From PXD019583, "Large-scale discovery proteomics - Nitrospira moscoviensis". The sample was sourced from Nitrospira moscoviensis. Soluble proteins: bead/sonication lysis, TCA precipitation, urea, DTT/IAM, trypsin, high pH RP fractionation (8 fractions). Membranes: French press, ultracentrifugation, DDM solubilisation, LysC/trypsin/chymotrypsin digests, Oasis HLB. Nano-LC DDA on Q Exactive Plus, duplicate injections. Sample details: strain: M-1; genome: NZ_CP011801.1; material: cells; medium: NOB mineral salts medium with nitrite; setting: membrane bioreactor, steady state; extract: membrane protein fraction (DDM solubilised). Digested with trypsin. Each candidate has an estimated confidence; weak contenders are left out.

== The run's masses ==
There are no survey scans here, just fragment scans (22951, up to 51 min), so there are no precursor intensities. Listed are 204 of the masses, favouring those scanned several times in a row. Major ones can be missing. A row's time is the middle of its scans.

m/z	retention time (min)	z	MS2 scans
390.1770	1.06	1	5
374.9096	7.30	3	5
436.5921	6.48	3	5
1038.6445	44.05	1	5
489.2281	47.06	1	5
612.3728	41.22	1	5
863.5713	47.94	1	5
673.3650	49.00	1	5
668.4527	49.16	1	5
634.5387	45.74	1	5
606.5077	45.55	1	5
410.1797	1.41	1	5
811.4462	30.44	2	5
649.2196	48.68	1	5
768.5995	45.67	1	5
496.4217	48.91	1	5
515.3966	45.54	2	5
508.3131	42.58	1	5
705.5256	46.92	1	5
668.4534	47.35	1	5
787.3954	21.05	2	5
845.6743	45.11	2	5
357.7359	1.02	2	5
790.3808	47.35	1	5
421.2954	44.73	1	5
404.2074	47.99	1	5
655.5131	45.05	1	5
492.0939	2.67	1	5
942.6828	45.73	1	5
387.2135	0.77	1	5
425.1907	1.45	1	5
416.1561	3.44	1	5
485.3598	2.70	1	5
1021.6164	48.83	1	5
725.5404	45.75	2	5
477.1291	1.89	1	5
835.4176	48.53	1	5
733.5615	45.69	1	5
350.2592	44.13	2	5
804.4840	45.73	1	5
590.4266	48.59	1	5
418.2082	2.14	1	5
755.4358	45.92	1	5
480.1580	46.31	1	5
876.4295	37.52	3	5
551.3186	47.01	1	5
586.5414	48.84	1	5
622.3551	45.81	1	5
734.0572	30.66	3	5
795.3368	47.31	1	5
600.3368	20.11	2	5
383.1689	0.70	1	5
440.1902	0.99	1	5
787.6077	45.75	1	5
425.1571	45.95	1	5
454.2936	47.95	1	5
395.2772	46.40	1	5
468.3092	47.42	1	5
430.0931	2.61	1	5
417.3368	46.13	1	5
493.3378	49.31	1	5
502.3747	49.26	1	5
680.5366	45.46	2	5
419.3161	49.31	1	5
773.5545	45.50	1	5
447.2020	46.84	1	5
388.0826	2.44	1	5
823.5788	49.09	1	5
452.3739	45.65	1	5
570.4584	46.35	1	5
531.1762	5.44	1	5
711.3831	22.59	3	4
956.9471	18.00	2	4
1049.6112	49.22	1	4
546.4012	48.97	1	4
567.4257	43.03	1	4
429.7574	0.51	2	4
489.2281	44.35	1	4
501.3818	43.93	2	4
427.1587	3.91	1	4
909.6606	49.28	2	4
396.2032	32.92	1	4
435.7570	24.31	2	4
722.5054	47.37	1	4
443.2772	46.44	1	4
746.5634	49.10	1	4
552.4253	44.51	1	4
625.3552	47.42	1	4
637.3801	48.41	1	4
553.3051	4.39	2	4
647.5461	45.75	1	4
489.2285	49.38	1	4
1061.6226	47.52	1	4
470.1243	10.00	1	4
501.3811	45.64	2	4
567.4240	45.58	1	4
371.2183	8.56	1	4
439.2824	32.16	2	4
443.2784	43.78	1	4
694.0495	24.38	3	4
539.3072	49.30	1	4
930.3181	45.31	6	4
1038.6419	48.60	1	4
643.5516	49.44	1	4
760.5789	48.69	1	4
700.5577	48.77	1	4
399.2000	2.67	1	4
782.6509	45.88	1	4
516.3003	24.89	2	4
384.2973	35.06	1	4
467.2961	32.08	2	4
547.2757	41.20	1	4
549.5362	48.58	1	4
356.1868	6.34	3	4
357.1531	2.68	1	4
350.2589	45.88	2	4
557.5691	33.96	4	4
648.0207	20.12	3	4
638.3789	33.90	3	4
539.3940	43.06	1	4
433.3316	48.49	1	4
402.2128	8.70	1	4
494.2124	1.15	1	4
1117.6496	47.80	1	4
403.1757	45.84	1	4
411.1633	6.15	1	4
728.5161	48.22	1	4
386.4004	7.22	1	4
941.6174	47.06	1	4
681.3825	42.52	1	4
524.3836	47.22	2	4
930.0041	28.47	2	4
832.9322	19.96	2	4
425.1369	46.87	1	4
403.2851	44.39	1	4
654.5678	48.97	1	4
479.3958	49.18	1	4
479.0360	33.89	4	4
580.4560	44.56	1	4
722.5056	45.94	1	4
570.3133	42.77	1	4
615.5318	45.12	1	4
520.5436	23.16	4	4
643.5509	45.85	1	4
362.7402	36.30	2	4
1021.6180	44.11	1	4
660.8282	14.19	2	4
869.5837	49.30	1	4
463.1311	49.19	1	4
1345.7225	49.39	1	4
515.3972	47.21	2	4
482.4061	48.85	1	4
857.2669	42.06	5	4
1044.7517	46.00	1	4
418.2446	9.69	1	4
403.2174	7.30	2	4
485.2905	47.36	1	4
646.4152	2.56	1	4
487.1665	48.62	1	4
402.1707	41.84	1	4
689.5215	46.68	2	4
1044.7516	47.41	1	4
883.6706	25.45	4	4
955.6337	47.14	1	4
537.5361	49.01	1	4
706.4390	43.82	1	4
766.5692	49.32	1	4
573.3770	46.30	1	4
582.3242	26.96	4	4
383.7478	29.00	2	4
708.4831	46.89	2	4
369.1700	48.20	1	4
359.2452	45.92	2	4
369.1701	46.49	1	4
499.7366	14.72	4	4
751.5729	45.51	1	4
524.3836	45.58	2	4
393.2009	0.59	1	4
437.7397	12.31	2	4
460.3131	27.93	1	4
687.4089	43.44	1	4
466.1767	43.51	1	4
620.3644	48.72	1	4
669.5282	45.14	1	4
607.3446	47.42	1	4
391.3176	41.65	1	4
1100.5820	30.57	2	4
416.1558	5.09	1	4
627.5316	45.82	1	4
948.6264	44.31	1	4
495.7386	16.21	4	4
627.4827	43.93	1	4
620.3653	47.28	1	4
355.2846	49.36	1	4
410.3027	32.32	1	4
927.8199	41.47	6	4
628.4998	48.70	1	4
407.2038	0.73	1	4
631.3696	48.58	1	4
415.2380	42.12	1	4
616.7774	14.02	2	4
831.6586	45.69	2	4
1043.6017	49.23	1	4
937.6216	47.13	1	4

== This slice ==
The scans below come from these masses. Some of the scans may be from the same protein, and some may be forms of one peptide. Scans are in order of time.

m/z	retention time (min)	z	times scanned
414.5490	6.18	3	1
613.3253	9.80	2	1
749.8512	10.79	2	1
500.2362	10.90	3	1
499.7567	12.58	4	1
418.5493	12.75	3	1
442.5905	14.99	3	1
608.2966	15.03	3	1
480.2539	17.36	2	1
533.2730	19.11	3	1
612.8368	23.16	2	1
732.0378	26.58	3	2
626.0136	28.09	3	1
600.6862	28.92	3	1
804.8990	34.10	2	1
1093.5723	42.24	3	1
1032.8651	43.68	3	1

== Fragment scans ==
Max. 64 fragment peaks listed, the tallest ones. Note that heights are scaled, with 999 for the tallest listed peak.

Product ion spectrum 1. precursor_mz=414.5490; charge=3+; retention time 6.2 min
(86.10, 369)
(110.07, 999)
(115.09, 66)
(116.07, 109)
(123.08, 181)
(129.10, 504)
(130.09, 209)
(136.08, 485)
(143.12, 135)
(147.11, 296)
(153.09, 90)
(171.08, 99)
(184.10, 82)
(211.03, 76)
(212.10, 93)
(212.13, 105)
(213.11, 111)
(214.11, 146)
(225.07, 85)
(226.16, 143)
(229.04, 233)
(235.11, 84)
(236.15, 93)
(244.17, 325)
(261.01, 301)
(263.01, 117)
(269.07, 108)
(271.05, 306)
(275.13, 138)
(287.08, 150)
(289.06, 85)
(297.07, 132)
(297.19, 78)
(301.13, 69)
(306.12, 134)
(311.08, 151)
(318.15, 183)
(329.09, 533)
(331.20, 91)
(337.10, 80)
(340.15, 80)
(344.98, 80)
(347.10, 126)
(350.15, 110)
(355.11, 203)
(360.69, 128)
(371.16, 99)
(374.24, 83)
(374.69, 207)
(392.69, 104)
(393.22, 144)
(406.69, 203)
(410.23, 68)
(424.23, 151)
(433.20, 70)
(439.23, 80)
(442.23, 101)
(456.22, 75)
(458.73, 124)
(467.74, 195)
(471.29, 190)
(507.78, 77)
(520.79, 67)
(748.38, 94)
Top hit: HM[Oxidation]REELVSPK
P(correct): 99%
Close rivals: none
Fragment matches: y1 +K (147.11), y2 +P (244.17), y3 +S (331.20), b5 2+ (350.15), b6 2+ +L (406.69), b7 2+ +V (456.22), y1-H2O (129.10), y1-NH3 (130.09), y2-H2O (226.16), b6-CH4SO (748.38), prec-CH4SO 3+ (393.22), imm. L/I (86.10), imm. H (110.07)

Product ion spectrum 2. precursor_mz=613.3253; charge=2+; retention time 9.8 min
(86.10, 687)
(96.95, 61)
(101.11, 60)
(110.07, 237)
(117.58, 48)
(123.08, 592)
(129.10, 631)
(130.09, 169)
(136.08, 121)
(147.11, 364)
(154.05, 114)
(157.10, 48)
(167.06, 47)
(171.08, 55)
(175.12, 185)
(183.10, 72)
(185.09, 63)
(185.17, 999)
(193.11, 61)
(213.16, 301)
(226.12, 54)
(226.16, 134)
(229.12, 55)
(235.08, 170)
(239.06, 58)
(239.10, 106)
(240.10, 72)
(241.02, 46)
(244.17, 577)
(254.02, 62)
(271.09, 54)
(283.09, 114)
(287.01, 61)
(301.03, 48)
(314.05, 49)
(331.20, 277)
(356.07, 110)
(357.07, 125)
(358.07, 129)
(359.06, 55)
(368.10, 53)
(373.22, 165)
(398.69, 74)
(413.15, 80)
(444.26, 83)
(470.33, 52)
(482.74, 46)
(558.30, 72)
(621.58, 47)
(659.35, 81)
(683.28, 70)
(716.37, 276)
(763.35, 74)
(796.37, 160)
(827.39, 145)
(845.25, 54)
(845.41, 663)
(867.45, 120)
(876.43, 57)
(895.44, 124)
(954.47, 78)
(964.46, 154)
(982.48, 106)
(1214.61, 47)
Relative to scan 1, this peptide measures about 15.99 Da lighter. The peaks in common include scan 1's y1, y2 and y3. Shifted by that mass, divided by the ion's charge: scan 1's b6 2+ to 398.69.
Top hit: HMREELVSPK
P(correct): 99%
Close rivals: none
Fragment matches: y1 +K (147.11), y2 +P (244.17), y3 +S (331.20), b5 (683.28), b6 +L (796.37), b6 2+ (398.69), b7 +V (895.44), b8 +S (982.48), y1-H2O (129.10), y1-NH3 (130.09), y2-H2O (226.16), b8-H2O (964.46), b8-H2O 2+ (482.74), a7 (867.45), imm. L/I (86.10), imm. K (101.11), imm. H (110.07)

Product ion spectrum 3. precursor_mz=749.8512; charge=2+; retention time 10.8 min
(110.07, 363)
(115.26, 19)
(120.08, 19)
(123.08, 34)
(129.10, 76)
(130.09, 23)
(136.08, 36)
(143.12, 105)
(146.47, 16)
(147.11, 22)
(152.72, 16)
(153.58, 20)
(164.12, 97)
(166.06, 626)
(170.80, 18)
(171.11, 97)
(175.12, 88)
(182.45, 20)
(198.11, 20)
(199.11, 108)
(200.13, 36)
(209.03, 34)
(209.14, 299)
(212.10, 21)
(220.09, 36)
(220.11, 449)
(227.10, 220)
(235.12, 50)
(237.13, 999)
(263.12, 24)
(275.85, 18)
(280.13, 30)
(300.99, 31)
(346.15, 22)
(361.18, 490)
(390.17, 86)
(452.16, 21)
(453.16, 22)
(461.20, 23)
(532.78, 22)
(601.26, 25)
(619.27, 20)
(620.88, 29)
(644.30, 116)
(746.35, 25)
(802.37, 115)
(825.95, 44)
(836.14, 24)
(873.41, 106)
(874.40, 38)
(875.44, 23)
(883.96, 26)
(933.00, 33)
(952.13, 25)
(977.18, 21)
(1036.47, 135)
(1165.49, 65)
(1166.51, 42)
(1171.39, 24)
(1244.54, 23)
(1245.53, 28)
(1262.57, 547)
Top hit: VHPEYAGTPADGER
P(correct): 99%
Close rivals: none
Fragment matches: y1 +R (175.12), y3 +GE (361.18), y6 +PAD (644.30), y8 +GT (802.37), y9 +A (873.41), y10 +Y (1036.47), y12 +PE (1262.57), b2 +VH (237.13), y12-NH3 (1245.53), a2 (209.14), internal-TP-CO (171.11), internal-TP (199.11), internal-PE (227.10), internal-HP (235.12), internal-PEY (390.17), internal-PEYA (461.20), imm. H (110.07), imm. Y (136.08)

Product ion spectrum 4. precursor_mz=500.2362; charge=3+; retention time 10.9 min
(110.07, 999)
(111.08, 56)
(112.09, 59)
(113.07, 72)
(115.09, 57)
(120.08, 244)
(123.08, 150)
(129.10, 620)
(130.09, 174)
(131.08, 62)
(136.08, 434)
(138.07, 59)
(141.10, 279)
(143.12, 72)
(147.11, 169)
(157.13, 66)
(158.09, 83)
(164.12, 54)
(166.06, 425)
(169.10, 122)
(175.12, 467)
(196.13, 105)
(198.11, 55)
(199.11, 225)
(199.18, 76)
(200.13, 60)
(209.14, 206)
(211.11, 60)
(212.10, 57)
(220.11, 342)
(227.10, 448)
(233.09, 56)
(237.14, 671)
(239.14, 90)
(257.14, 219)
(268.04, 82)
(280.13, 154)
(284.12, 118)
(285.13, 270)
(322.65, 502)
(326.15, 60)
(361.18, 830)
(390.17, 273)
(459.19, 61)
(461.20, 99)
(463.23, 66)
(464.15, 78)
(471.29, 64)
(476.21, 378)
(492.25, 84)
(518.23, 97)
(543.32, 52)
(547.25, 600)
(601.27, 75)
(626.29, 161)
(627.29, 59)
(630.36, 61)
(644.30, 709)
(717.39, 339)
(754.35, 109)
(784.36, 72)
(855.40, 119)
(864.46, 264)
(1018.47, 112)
The same neutral mass as scan 3, in a different charge state and at about the same time. Shared peaks include scan 3's b2, y1, y3 and y6.
Top hit: VHPEYAGTPADGER
P(correct): 99%
Close rivals: none
Fragment matches: y1 +R (175.12), y3 +GE (361.18), y4 +D (476.21), y5 +A (547.25), y6 +P (644.30), y6 2+ (322.65), b2 +VH (237.14), b4 +PE (463.23), b5 +Y (626.29), b7 +AG (754.35), b8 +T (855.40), y1-NH3 (158.09), y4-NH3 (459.19), y8-H2O (784.36), y10-H2O (1018.47), a2 (209.14), internal-PA-CO (141.10), internal-PA (169.10), internal-TP (199.11), internal-PE (227.10), internal-PAD (284.12), internal-PEY (390.17), internal-PEYA (461.20), internal-PEYAG (518.23), imm. H (110.07), imm. R-NH3 (112.09), imm. Y (136.08)

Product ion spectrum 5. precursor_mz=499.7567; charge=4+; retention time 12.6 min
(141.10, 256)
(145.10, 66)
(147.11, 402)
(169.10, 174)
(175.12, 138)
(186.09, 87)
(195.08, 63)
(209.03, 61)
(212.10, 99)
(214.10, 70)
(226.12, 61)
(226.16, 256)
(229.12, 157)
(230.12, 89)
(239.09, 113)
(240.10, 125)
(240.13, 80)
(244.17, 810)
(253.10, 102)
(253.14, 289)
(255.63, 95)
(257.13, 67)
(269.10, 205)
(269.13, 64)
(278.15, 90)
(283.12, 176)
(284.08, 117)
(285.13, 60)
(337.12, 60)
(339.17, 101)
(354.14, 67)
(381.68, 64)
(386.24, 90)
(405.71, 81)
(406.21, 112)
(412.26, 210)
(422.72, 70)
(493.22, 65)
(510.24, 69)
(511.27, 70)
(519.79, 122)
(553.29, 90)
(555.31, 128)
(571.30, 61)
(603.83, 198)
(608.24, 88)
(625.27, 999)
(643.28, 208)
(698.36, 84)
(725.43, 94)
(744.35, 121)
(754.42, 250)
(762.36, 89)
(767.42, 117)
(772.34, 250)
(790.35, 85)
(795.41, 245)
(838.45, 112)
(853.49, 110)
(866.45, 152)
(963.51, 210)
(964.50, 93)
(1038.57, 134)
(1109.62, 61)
Top hit: EQNRDFPAGQVGREPAPK
P(correct): 99%
Close rivals: none
Fragment matches: y1 +K (147.11), y2 +P (244.17), y4 +PA (412.26), y7 +GRE (754.42), y8 +V (853.49), y10 +GQ (1038.57), y10 2+ (519.79), y11 +A (1109.62), y11 2+ (555.31), y12 2+ +P (603.83), b5 (643.28), b6 +F (790.35), y2-H2O (226.16), y10-NH3 2+ (511.27), b2-H2O (240.10), b3-H2O (354.14), b4-H2O (510.24), b4-H2O 2+ (255.63), b5-H2O (625.27), b6-H2O (772.34), a2 (230.12), internal-PA-CO (141.10), internal-PA (169.10), internal-GQ (186.09), internal-PAG (226.12), internal-AGQ (257.13)

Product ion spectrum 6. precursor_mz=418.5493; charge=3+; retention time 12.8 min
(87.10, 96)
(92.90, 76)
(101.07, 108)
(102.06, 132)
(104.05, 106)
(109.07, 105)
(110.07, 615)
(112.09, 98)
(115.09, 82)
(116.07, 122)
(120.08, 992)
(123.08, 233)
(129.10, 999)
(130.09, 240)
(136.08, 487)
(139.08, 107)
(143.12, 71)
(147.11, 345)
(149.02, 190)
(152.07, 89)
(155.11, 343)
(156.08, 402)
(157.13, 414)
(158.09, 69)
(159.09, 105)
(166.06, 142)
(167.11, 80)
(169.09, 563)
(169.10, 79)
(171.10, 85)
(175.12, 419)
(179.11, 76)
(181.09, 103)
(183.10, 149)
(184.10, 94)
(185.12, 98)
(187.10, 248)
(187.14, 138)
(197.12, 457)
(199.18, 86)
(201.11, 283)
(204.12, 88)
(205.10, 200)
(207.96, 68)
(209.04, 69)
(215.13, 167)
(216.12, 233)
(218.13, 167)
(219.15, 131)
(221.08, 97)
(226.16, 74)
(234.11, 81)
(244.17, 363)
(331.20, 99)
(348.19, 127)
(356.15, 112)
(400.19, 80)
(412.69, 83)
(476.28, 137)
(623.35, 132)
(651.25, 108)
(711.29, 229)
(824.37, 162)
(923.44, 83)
Against scan 2, this peptide measures about 27.99 Da heavier. The peaks in common include that scan's y1, y2 and y3. Moved by the same mass, divided by the ion's charge: scan 2's b5 to 711.29, b6 to 824.37, b6 2+ to 412.69, b7 to 923.44.
Top hit: [Formyl]-HMREELVSPK
P(correct): 70%
Close rivals: none
Fragment matches: y1 +K (147.11), y2 +P (244.17), y3 +S (331.20), b1 +[Formyl]-H (166.06), b5 (711.29), b5 2+ (356.15), b6 +L (824.37), b6 2+ (412.69), b7 +V (923.44), y1-H2O (129.10), y1-NH3 (130.09), y2-H2O (226.16), imm. E (102.06), imm. M (104.05), imm. H (110.07), imm. R-NH3 (112.09)

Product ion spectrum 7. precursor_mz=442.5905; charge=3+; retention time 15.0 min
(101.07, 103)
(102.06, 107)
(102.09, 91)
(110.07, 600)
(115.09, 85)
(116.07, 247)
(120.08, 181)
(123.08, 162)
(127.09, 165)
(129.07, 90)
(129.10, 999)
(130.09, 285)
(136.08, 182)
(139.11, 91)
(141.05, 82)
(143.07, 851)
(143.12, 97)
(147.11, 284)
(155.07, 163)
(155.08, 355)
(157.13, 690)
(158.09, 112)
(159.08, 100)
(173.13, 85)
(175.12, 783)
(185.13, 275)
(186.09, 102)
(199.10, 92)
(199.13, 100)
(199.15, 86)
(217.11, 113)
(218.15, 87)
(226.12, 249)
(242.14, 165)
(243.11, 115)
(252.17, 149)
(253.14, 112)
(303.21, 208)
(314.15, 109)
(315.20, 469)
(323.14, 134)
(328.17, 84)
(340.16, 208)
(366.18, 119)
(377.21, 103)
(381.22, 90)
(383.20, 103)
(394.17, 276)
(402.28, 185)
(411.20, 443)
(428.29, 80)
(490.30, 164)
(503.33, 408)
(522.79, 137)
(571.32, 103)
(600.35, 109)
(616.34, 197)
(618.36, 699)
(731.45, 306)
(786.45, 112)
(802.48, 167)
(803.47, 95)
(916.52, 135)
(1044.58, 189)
Top hit: LAPGANALDTVKR
P(correct): 99%
Close rivals: none
Fragment matches: y1 +R (175.12), y2 +K (303.21), y3 +V (402.28), y4 +T (503.33), y4 2+ (252.17), y5 +D (618.36), y6 +L (731.45), y7 +A (802.48), y8 +N (916.52), y10 +GA (1044.58), y10 2+ (522.79), y11 2+ +P (571.32), y11 3+ (381.22), b2 +LA (185.13), y1-NH3 (158.09), y5-H2O (600.35), a2 (157.13), internal-APG (226.12), internal-GAN (243.11), internal-GANA (314.15), internal-PGAN (340.16), internal-PGANA (411.20)

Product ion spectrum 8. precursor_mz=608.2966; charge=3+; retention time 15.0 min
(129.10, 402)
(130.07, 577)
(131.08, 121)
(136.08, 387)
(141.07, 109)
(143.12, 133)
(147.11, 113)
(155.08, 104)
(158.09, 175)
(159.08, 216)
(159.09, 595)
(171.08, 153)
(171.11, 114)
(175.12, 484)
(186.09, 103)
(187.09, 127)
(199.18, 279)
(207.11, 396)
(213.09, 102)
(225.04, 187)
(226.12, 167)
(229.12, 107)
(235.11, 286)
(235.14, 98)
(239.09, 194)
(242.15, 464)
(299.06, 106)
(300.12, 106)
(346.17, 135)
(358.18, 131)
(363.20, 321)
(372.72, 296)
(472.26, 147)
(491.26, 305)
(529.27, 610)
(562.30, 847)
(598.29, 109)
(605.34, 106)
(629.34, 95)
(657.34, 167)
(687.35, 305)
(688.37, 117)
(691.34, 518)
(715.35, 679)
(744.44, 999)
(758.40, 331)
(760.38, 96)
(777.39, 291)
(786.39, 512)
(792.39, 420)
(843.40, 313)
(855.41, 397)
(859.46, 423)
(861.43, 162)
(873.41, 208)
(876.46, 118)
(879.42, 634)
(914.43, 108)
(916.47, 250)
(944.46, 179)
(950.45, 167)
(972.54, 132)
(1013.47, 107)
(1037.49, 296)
Top hit: RVSEGWASASTEAQSTR
P(correct): 99%
Close rivals: none
Fragment matches: y1 +R (175.12), y3 +ST (363.20), y4 +Q (491.26), y5 +A (562.30), y6 +E (691.34), y6 2+ (346.17), y7 +T (792.39), y8 +S (879.42), y9 +A (950.45), y10 +S (1037.49), b4 (472.26), b5 +G (529.27), b6 +W (715.35), b6 2+ (358.18), b7 +A (786.39), b8 +S (873.41), b9 +A (944.46), y1-NH3 (158.09), b8-H2O (855.41), a7 (758.40), a9 (916.47), internal-AS-CO (131.08), internal-AS-H2O (141.07), internal-AS (159.08), imm. W (159.09)

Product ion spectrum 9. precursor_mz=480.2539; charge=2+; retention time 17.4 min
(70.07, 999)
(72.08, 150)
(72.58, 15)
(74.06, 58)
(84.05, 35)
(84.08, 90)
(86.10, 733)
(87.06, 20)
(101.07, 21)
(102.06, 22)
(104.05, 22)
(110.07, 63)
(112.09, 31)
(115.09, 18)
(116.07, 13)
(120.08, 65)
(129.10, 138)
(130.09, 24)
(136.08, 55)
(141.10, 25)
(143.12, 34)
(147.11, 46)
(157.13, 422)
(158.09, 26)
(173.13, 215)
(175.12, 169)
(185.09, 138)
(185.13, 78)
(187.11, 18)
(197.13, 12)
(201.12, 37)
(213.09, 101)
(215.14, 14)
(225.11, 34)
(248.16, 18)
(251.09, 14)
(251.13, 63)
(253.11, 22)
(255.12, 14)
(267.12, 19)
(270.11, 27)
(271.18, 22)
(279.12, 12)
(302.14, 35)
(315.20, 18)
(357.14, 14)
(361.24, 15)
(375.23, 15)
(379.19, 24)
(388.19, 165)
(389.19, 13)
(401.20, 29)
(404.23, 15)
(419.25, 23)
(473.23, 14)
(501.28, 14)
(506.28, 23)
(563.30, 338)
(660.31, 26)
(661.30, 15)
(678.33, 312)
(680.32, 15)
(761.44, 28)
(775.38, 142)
Top hit: ALPDGSMIR
P(correct): 99%
Close rivals: none
Fragment matches: y1 +R (175.12), y3 +MI (419.25), y4 +S (506.28), y5 +G (563.30), y6 +D (678.33), y7 +P (775.38), y7 2+ (388.19), b2 +AL (185.13), y1-NH3 (158.09), y2-NH3 (271.18), y6-H2O (660.31), y6-NH3 (661.30), y7-H2O 2+ (379.19), a2 (157.13), internal-PD-CO (185.09), internal-PD (213.09), internal-PDG (270.11), internal-PDGS (357.14), internal-GSMI (389.19), imm. P (70.07), imm. L/I (86.10), imm. M (104.05), imm. R-NH3 (112.09)

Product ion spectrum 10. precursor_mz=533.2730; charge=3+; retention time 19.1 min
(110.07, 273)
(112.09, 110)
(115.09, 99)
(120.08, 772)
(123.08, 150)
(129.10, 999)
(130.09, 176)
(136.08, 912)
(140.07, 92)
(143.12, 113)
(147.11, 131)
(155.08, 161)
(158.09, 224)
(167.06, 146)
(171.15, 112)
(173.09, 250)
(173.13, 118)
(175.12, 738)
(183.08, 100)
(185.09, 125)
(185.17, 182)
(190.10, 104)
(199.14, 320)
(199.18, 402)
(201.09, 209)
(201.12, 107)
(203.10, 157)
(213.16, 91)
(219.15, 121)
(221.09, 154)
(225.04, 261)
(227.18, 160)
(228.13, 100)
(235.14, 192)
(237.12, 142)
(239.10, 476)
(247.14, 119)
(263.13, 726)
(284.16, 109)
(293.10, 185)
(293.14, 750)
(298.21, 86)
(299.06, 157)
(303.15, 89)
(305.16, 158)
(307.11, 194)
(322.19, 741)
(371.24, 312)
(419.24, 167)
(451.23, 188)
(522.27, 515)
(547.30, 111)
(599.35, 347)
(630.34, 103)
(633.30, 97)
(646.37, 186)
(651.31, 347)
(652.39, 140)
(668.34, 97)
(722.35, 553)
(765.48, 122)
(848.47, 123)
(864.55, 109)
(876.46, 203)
Top hit: VYRVQTEAEAEFR
P(correct): 99%
Close rivals: none
Fragment matches: y1 +R (175.12), y2 +F (322.19), y3 +E (451.23), y4 +A (522.27), y5 +E (651.31), y6 +A (722.35), y11 2+ (668.34), b3 +VYR (419.24), b5 +VQ (646.37), b7 +TE (876.46), y1-NH3 (158.09), y2-NH3 (305.16), y5-H2O (633.30), a2 (235.14), a7 (848.47), imm. R-NH3 (112.09), imm. F (120.08), imm. Y (136.08)

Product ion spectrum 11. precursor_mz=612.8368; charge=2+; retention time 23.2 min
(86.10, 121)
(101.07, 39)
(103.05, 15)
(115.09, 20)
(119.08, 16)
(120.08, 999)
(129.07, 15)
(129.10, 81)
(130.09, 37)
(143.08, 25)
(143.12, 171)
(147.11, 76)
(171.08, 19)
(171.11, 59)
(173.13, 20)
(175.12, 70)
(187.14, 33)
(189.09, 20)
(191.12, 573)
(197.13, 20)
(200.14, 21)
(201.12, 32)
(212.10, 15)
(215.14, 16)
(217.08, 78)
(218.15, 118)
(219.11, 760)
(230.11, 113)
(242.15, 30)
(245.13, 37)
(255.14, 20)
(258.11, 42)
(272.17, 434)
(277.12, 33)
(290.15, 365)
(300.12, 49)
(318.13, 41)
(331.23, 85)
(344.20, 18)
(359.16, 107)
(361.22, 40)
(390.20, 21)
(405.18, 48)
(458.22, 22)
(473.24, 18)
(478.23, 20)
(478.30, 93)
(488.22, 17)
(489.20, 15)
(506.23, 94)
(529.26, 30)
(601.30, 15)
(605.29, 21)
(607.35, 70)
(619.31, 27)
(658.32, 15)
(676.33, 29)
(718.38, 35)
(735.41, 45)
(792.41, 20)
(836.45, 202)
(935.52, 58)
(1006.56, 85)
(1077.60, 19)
Top hit: FAAVTQEFIAK
P(correct): 99%
Close rivals: none
Fragment matches: y1 +K (147.11), y2 +A (218.15), y3 +I (331.23), y4 +F (478.30), y5 +E (607.35), y6 +Q (735.41), y7 +T (836.45), y8 +V (935.52), y9 +A (1006.56), y10 +A (1077.60), b2 +FA (219.11), b3 +A (290.15), y1-H2O (129.10), y1-NH3 (130.09), y2-H2O (200.14), y2-NH3 (201.12), y6-NH3 (718.38), b6-NH3 (601.30), a2 (191.12), internal-AA-CO (115.09), internal-AA (143.08), internal-AV-CO (143.12), internal-AV (171.11), internal-TQ-H2O (212.10), internal-TQ (230.11), internal-AAV (242.15), internal-QE (258.11), internal-EF (277.12), internal-TQE (359.16), internal-EFI (390.20), internal-QEF (405.18), internal-VTQE (458.22), internal-TQEF (506.23), imm. L/I (86.10), imm. Q (101.07), imm. F (120.08)

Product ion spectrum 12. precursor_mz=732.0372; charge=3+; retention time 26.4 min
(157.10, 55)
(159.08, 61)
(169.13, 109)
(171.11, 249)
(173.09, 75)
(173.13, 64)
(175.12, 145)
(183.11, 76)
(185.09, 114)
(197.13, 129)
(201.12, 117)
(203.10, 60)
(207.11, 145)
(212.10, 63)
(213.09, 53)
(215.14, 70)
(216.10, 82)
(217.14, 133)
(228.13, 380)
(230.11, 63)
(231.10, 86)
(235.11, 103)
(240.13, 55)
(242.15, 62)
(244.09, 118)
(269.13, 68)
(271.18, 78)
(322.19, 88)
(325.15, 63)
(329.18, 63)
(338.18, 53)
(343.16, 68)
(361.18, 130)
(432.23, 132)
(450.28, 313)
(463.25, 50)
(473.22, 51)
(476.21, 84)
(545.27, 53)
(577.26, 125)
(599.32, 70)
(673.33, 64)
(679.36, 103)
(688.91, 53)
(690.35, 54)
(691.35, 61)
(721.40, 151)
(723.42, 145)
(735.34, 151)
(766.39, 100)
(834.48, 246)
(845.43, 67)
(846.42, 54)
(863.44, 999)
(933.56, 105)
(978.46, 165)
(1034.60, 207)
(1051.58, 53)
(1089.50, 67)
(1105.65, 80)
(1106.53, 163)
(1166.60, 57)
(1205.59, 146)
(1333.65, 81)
Top hit: GIGATGGFSLQVQDPSGGDFRK
P(correct): 90%
Close rivals: none
Fragment matches: y3 +FRK (450.28), y7 (766.39), y8 +P (863.44), y8 2+ (432.23), y9 +D (978.46), y10 +Q (1106.53), y11 +V (1205.59), y12 +Q (1333.65), b2 +GI (171.11), b3 +G (228.13), y8-H2O (845.43), y10-NH3 (1089.50), internal-PS-CO (157.10), internal-TG (159.08), internal-AT (173.09), internal-SL-CO (173.13), internal-SL-H2O (183.11), internal-PS (185.09), internal-SL (201.12), internal-FS-CO (207.11), internal-GAT-H2O (212.10), internal-DP (213.09), internal-TGG (216.10), internal-GAT (230.11), internal-FS (235.11), internal-LQ (242.15), internal-QD (244.09), internal-SLQ (329.18), internal-VQD (343.16)

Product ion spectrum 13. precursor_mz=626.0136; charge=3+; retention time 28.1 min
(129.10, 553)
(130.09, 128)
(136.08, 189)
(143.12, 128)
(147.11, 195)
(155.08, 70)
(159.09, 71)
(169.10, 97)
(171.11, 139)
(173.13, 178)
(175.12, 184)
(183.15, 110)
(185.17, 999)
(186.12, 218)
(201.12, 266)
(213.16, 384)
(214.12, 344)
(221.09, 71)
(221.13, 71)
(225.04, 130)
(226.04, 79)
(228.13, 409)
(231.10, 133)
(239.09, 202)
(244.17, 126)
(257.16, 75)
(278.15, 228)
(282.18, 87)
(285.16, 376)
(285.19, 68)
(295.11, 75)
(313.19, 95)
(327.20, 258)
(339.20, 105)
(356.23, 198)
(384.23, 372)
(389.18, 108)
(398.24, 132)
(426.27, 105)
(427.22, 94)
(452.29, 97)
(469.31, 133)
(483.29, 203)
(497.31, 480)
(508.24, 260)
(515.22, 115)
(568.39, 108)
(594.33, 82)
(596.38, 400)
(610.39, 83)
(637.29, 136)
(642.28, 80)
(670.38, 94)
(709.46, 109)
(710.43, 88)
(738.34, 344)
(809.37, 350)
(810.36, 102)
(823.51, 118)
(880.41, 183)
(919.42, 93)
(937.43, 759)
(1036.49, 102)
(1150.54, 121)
Top hit: unidentified

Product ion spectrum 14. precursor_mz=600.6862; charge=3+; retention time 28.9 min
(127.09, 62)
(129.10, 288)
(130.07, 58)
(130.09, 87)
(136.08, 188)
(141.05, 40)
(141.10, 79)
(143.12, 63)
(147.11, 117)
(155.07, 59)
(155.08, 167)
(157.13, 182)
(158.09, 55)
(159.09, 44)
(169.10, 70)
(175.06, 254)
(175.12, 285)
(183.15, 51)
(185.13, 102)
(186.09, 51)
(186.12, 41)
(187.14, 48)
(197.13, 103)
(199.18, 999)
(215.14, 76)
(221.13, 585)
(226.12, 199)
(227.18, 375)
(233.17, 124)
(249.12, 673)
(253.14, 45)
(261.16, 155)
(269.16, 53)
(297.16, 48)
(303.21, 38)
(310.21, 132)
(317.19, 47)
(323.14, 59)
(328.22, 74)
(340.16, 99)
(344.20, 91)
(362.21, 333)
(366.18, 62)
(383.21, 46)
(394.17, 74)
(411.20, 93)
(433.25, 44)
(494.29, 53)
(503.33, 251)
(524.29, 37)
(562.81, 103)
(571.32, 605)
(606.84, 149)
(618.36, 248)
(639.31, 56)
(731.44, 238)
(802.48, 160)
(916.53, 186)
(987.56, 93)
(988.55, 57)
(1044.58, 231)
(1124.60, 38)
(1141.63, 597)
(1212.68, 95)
Relative to scan 7, the neutral mass is about 474.29 Da heavier. The peaks in common include that scan's y2, y4, y5, y6, y7, y8, y10 and y11 2+.
Top hit: LITFLAPGANALDTVKR
P(correct): 99%
Close rivals: none
Fragment matches: y1 +R (175.12), y2 +K (303.21), y4 +TV (503.33), y5 +D (618.36), y6 +L (731.44), y7 +A (802.48), y8 +N (916.53), y9 +A (987.56), y9 2+ (494.29), y10 +G (1044.58), y11 +P (1141.63), y11 2+ (571.32), y12 +A (1212.68), y12 2+ (606.84), b2 +LI (227.18), b3 +T (328.22), y1-NH3 (158.09), y11-NH3 (1124.60), y11-NH3 2+ (562.81), b3-H2O (310.21), a2 (199.18), internal-PG-CO (127.09), internal-AP-CO (141.10), internal-PG (155.08), internal-LA-CO (157.13), internal-AP (169.10), internal-LA (185.13), internal-AN (186.09), internal-IT-CO (187.14), internal-IT-H2O (197.13), internal-IT (215.14), internal-TF-CO (221.13), internal-APG (226.12), internal-FL-CO (233.17), internal-TF (249.12), internal-FL (261.16), internal-APGA (297.16), internal-PGAN (340.16), internal-ITF-H2O (344.20), internal-ITF (362.21), internal-PGANA (411.20), internal-TFLA (433.25), internal-PGANAL (524.29)

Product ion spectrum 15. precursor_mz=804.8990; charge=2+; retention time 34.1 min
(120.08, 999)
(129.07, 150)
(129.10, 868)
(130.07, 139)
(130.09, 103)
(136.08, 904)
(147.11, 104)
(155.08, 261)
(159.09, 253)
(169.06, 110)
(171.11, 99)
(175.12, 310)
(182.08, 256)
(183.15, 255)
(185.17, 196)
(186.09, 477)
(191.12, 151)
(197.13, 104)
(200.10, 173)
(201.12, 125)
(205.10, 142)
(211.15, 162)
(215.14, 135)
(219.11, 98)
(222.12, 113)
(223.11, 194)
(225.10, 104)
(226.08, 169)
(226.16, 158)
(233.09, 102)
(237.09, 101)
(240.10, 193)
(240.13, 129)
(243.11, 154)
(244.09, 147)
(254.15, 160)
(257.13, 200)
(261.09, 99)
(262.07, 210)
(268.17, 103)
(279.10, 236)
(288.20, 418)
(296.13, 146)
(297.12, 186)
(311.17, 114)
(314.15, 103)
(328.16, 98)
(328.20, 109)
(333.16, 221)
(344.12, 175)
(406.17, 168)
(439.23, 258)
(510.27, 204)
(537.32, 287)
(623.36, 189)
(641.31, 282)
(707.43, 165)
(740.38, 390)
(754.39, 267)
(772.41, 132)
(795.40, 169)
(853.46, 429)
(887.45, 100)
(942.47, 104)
Top hit: IPGVGQAMVFGQQNY
P(correct): 99%
Close rivals: none
Fragment matches: y1 +Y (182.08), y2 +N (296.13), b2 +IP (211.15), b3 +G (268.17), b7 (623.36), b8 +M (754.39), b9 +V (853.46), y2-NH3 (279.10), y3-H2O (406.17), a2 (183.15), internal-PGV (254.15), internal-GQA (257.13), internal-PGVG (311.17), internal-GQQ (314.15), internal-FGQ (333.16), internal-PGVGQ (439.23), internal-PGVGQA (510.27), imm. F (120.08), imm. Y (136.08)

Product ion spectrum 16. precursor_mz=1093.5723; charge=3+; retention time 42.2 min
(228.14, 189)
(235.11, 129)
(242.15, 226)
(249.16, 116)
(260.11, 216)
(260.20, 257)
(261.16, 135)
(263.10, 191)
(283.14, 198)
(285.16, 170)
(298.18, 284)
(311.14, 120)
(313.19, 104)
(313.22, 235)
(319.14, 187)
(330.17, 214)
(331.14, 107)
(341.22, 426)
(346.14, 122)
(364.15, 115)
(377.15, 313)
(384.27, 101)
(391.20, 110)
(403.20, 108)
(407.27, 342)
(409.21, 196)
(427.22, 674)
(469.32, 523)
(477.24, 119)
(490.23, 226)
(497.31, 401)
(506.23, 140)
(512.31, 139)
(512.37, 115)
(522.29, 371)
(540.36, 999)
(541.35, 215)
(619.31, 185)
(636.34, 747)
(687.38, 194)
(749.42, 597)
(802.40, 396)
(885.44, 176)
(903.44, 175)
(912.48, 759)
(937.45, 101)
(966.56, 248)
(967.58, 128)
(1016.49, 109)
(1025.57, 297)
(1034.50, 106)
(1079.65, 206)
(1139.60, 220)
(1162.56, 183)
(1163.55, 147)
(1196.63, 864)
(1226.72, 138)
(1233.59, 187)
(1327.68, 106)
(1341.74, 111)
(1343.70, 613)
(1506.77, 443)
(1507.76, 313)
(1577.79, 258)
Top hit: AKALGVPISEIFDTMQAYFGNLYINDFLK
P(correct): 99%
Close rivals: none
Fragment matches: y2 +LK (260.20), y3 +F (407.27), y4 +D (522.29), y5 +N (636.34), y6 +I (749.42), y7 +Y (912.48), y8 +L (1025.57), y9 +N (1139.60), y10 +G (1196.63), y11 +F (1343.70), y12 +Y (1506.77), y13 +A (1577.79), b4 (384.27), b10 (966.56), b11 +I (1079.65), b12 +F (1226.72), b13 +D (1341.74), y5-NH3 (619.31), internal-NL (228.14), internal-AY (235.11), internal-ALG (242.15), internal-MQ (260.11), internal-IF (261.16), internal-FD (263.10), internal-YF-CO (283.14), internal-GNL (285.16), internal-PIS (298.18), internal-YF (311.14), internal-KAL (313.22), internal-FGN (319.14), internal-ISE (330.17), internal-MQA (331.14), internal-ALGV (341.22), internal-FDT-H2O (346.14), internal-FDT (364.15), internal-NDF (377.15), internal-NLY (391.20), internal-PISE (427.22), internal-SEIF (477.24), internal-INDF (490.23), internal-YIND (506.23)

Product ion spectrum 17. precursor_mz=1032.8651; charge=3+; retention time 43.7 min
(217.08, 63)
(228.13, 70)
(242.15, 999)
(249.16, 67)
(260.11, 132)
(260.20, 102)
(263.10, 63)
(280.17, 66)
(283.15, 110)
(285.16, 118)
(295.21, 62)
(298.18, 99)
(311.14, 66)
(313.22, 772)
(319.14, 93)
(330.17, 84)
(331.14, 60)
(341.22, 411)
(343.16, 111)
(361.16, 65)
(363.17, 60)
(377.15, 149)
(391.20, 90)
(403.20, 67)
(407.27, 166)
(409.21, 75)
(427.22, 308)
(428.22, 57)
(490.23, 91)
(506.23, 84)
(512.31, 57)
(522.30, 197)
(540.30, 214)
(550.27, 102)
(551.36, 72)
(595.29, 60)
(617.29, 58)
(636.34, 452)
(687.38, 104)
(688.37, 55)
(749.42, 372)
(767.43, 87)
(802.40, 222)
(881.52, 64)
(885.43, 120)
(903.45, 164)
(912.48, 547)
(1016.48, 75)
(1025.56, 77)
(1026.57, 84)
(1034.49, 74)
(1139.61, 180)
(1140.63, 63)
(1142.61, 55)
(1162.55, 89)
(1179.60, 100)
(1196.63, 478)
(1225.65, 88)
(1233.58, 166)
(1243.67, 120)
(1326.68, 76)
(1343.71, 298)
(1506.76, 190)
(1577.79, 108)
Top hit: ALGVPISEIFDTM[Oxidation]QAYFGNLYINDFLK picked at isotope +1
P(correct): 90%
Close rivals: none
Fragment matches: y2 +LK (260.20), y3 +F (407.27), y4 +D (522.30), y5 +N (636.34), y6 +I (749.42), y7 +Y (912.48), y8 +L (1025.56), y9 +N (1139.61), y10 +G (1196.63), y11 +F (1343.71), y12 +Y (1506.76), y13 +A (1577.79), b3 +ALG (242.15), b4 +V (341.22), b6 +PI (551.36), b8 +SE (767.43), b11 +IFD (1142.61), b12 +T (1243.67), y10-NH3 (1179.60), y11-NH3 (1326.68), b12-H2O (1225.65), a4 (313.22), internal-SE (217.08), internal-NL (228.13), internal-FD (263.10), internal-PIS-H2O (280.17), internal-YF-CO (283.15), internal-GNL (285.16), internal-PIS (298.18), internal-YF (311.14), internal-FGN (319.14), internal-ISE (330.17), internal-IND (343.16), internal-QAY (363.17), internal-NDF (377.15), internal-NLY (391.20), internal-PISE (427.22), internal-INDF (490.23), internal-YIND (506.23), internal-PISEI (540.30), y8 iso1 (1026.57)

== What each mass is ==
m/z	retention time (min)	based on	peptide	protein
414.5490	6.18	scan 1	HM[Oxidation]REELVSPK	Multidrug efflux system protein (A0A0K2G6J6)
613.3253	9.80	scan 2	HMREELVSPK	Multidrug efflux system protein (A0A0K2G6J6)
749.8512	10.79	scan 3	VHPEYAGTPADGER	Multidrug efflux system protein (A0A0K2G6J6)
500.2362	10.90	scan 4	VHPEYAGTPADGER	Multidrug efflux system protein (A0A0K2G6J6)
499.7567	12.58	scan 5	EQNRDFPAGQVGREPAPK	Multidrug efflux system protein (A0A0K2G6J6)
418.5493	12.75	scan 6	[Formyl]-HMREELVSPK (uncertain)	Multidrug efflux system protein (A0A0K2G6J6), if the peptide is right
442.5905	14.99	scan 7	LAPGANALDTVKR	Multidrug efflux system protein (A0A0K2G6J6)
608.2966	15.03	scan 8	RVSEGWASASTEAQSTR	Multidrug efflux system protein (A0A0K2G6J6)
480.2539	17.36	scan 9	ALPDGSMIR	Multidrug efflux system protein (A0A0K2G6J6)
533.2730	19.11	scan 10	VYRVQTEAEAEFR	Multidrug efflux system protein (A0A0K2G6J6)
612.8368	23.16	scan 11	FAAVTQEFIAK	Multidrug efflux system protein (A0A0K2G6J6)
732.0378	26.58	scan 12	GIGATGGFSLQVQDPSGGDFRK	Multidrug efflux system protein (A0A0K2G6J6)
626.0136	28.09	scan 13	unlabelled	-
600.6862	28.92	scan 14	LITFLAPGANALDTVKR	Multidrug efflux system protein (A0A0K2G6J6)
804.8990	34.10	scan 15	IPGVGQAMVFGQQNY	Multidrug efflux system protein (A0A0K2G6J6)
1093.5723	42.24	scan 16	AKALGVPISEIFDTMQAYFGNLYINDFLK	Multidrug efflux system protein (A0A0K2G6J6)
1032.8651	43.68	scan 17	ALGVPISEIFDTM[Oxidation]QAYFGNLYINDFLK picked at isotope +1	Multidrug efflux system protein (A0A0K2G6J6)

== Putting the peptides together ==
- Scans 1, 2, 3, 4, 5, 7, 8, 9, 10, 11, 12, 14, 15, 16 and 17: 13 peptides of Multidrug efflux system protein (NITMOv2_0025, A0A0K2G6J6). These scans cover residues 170-184, 211-228, 255-263, 291-307, 421-430, 670-702, 732-760, 764-776, 1049-1065 and 1071-1084 of its 1084 residues. Scan 6 may belong here too.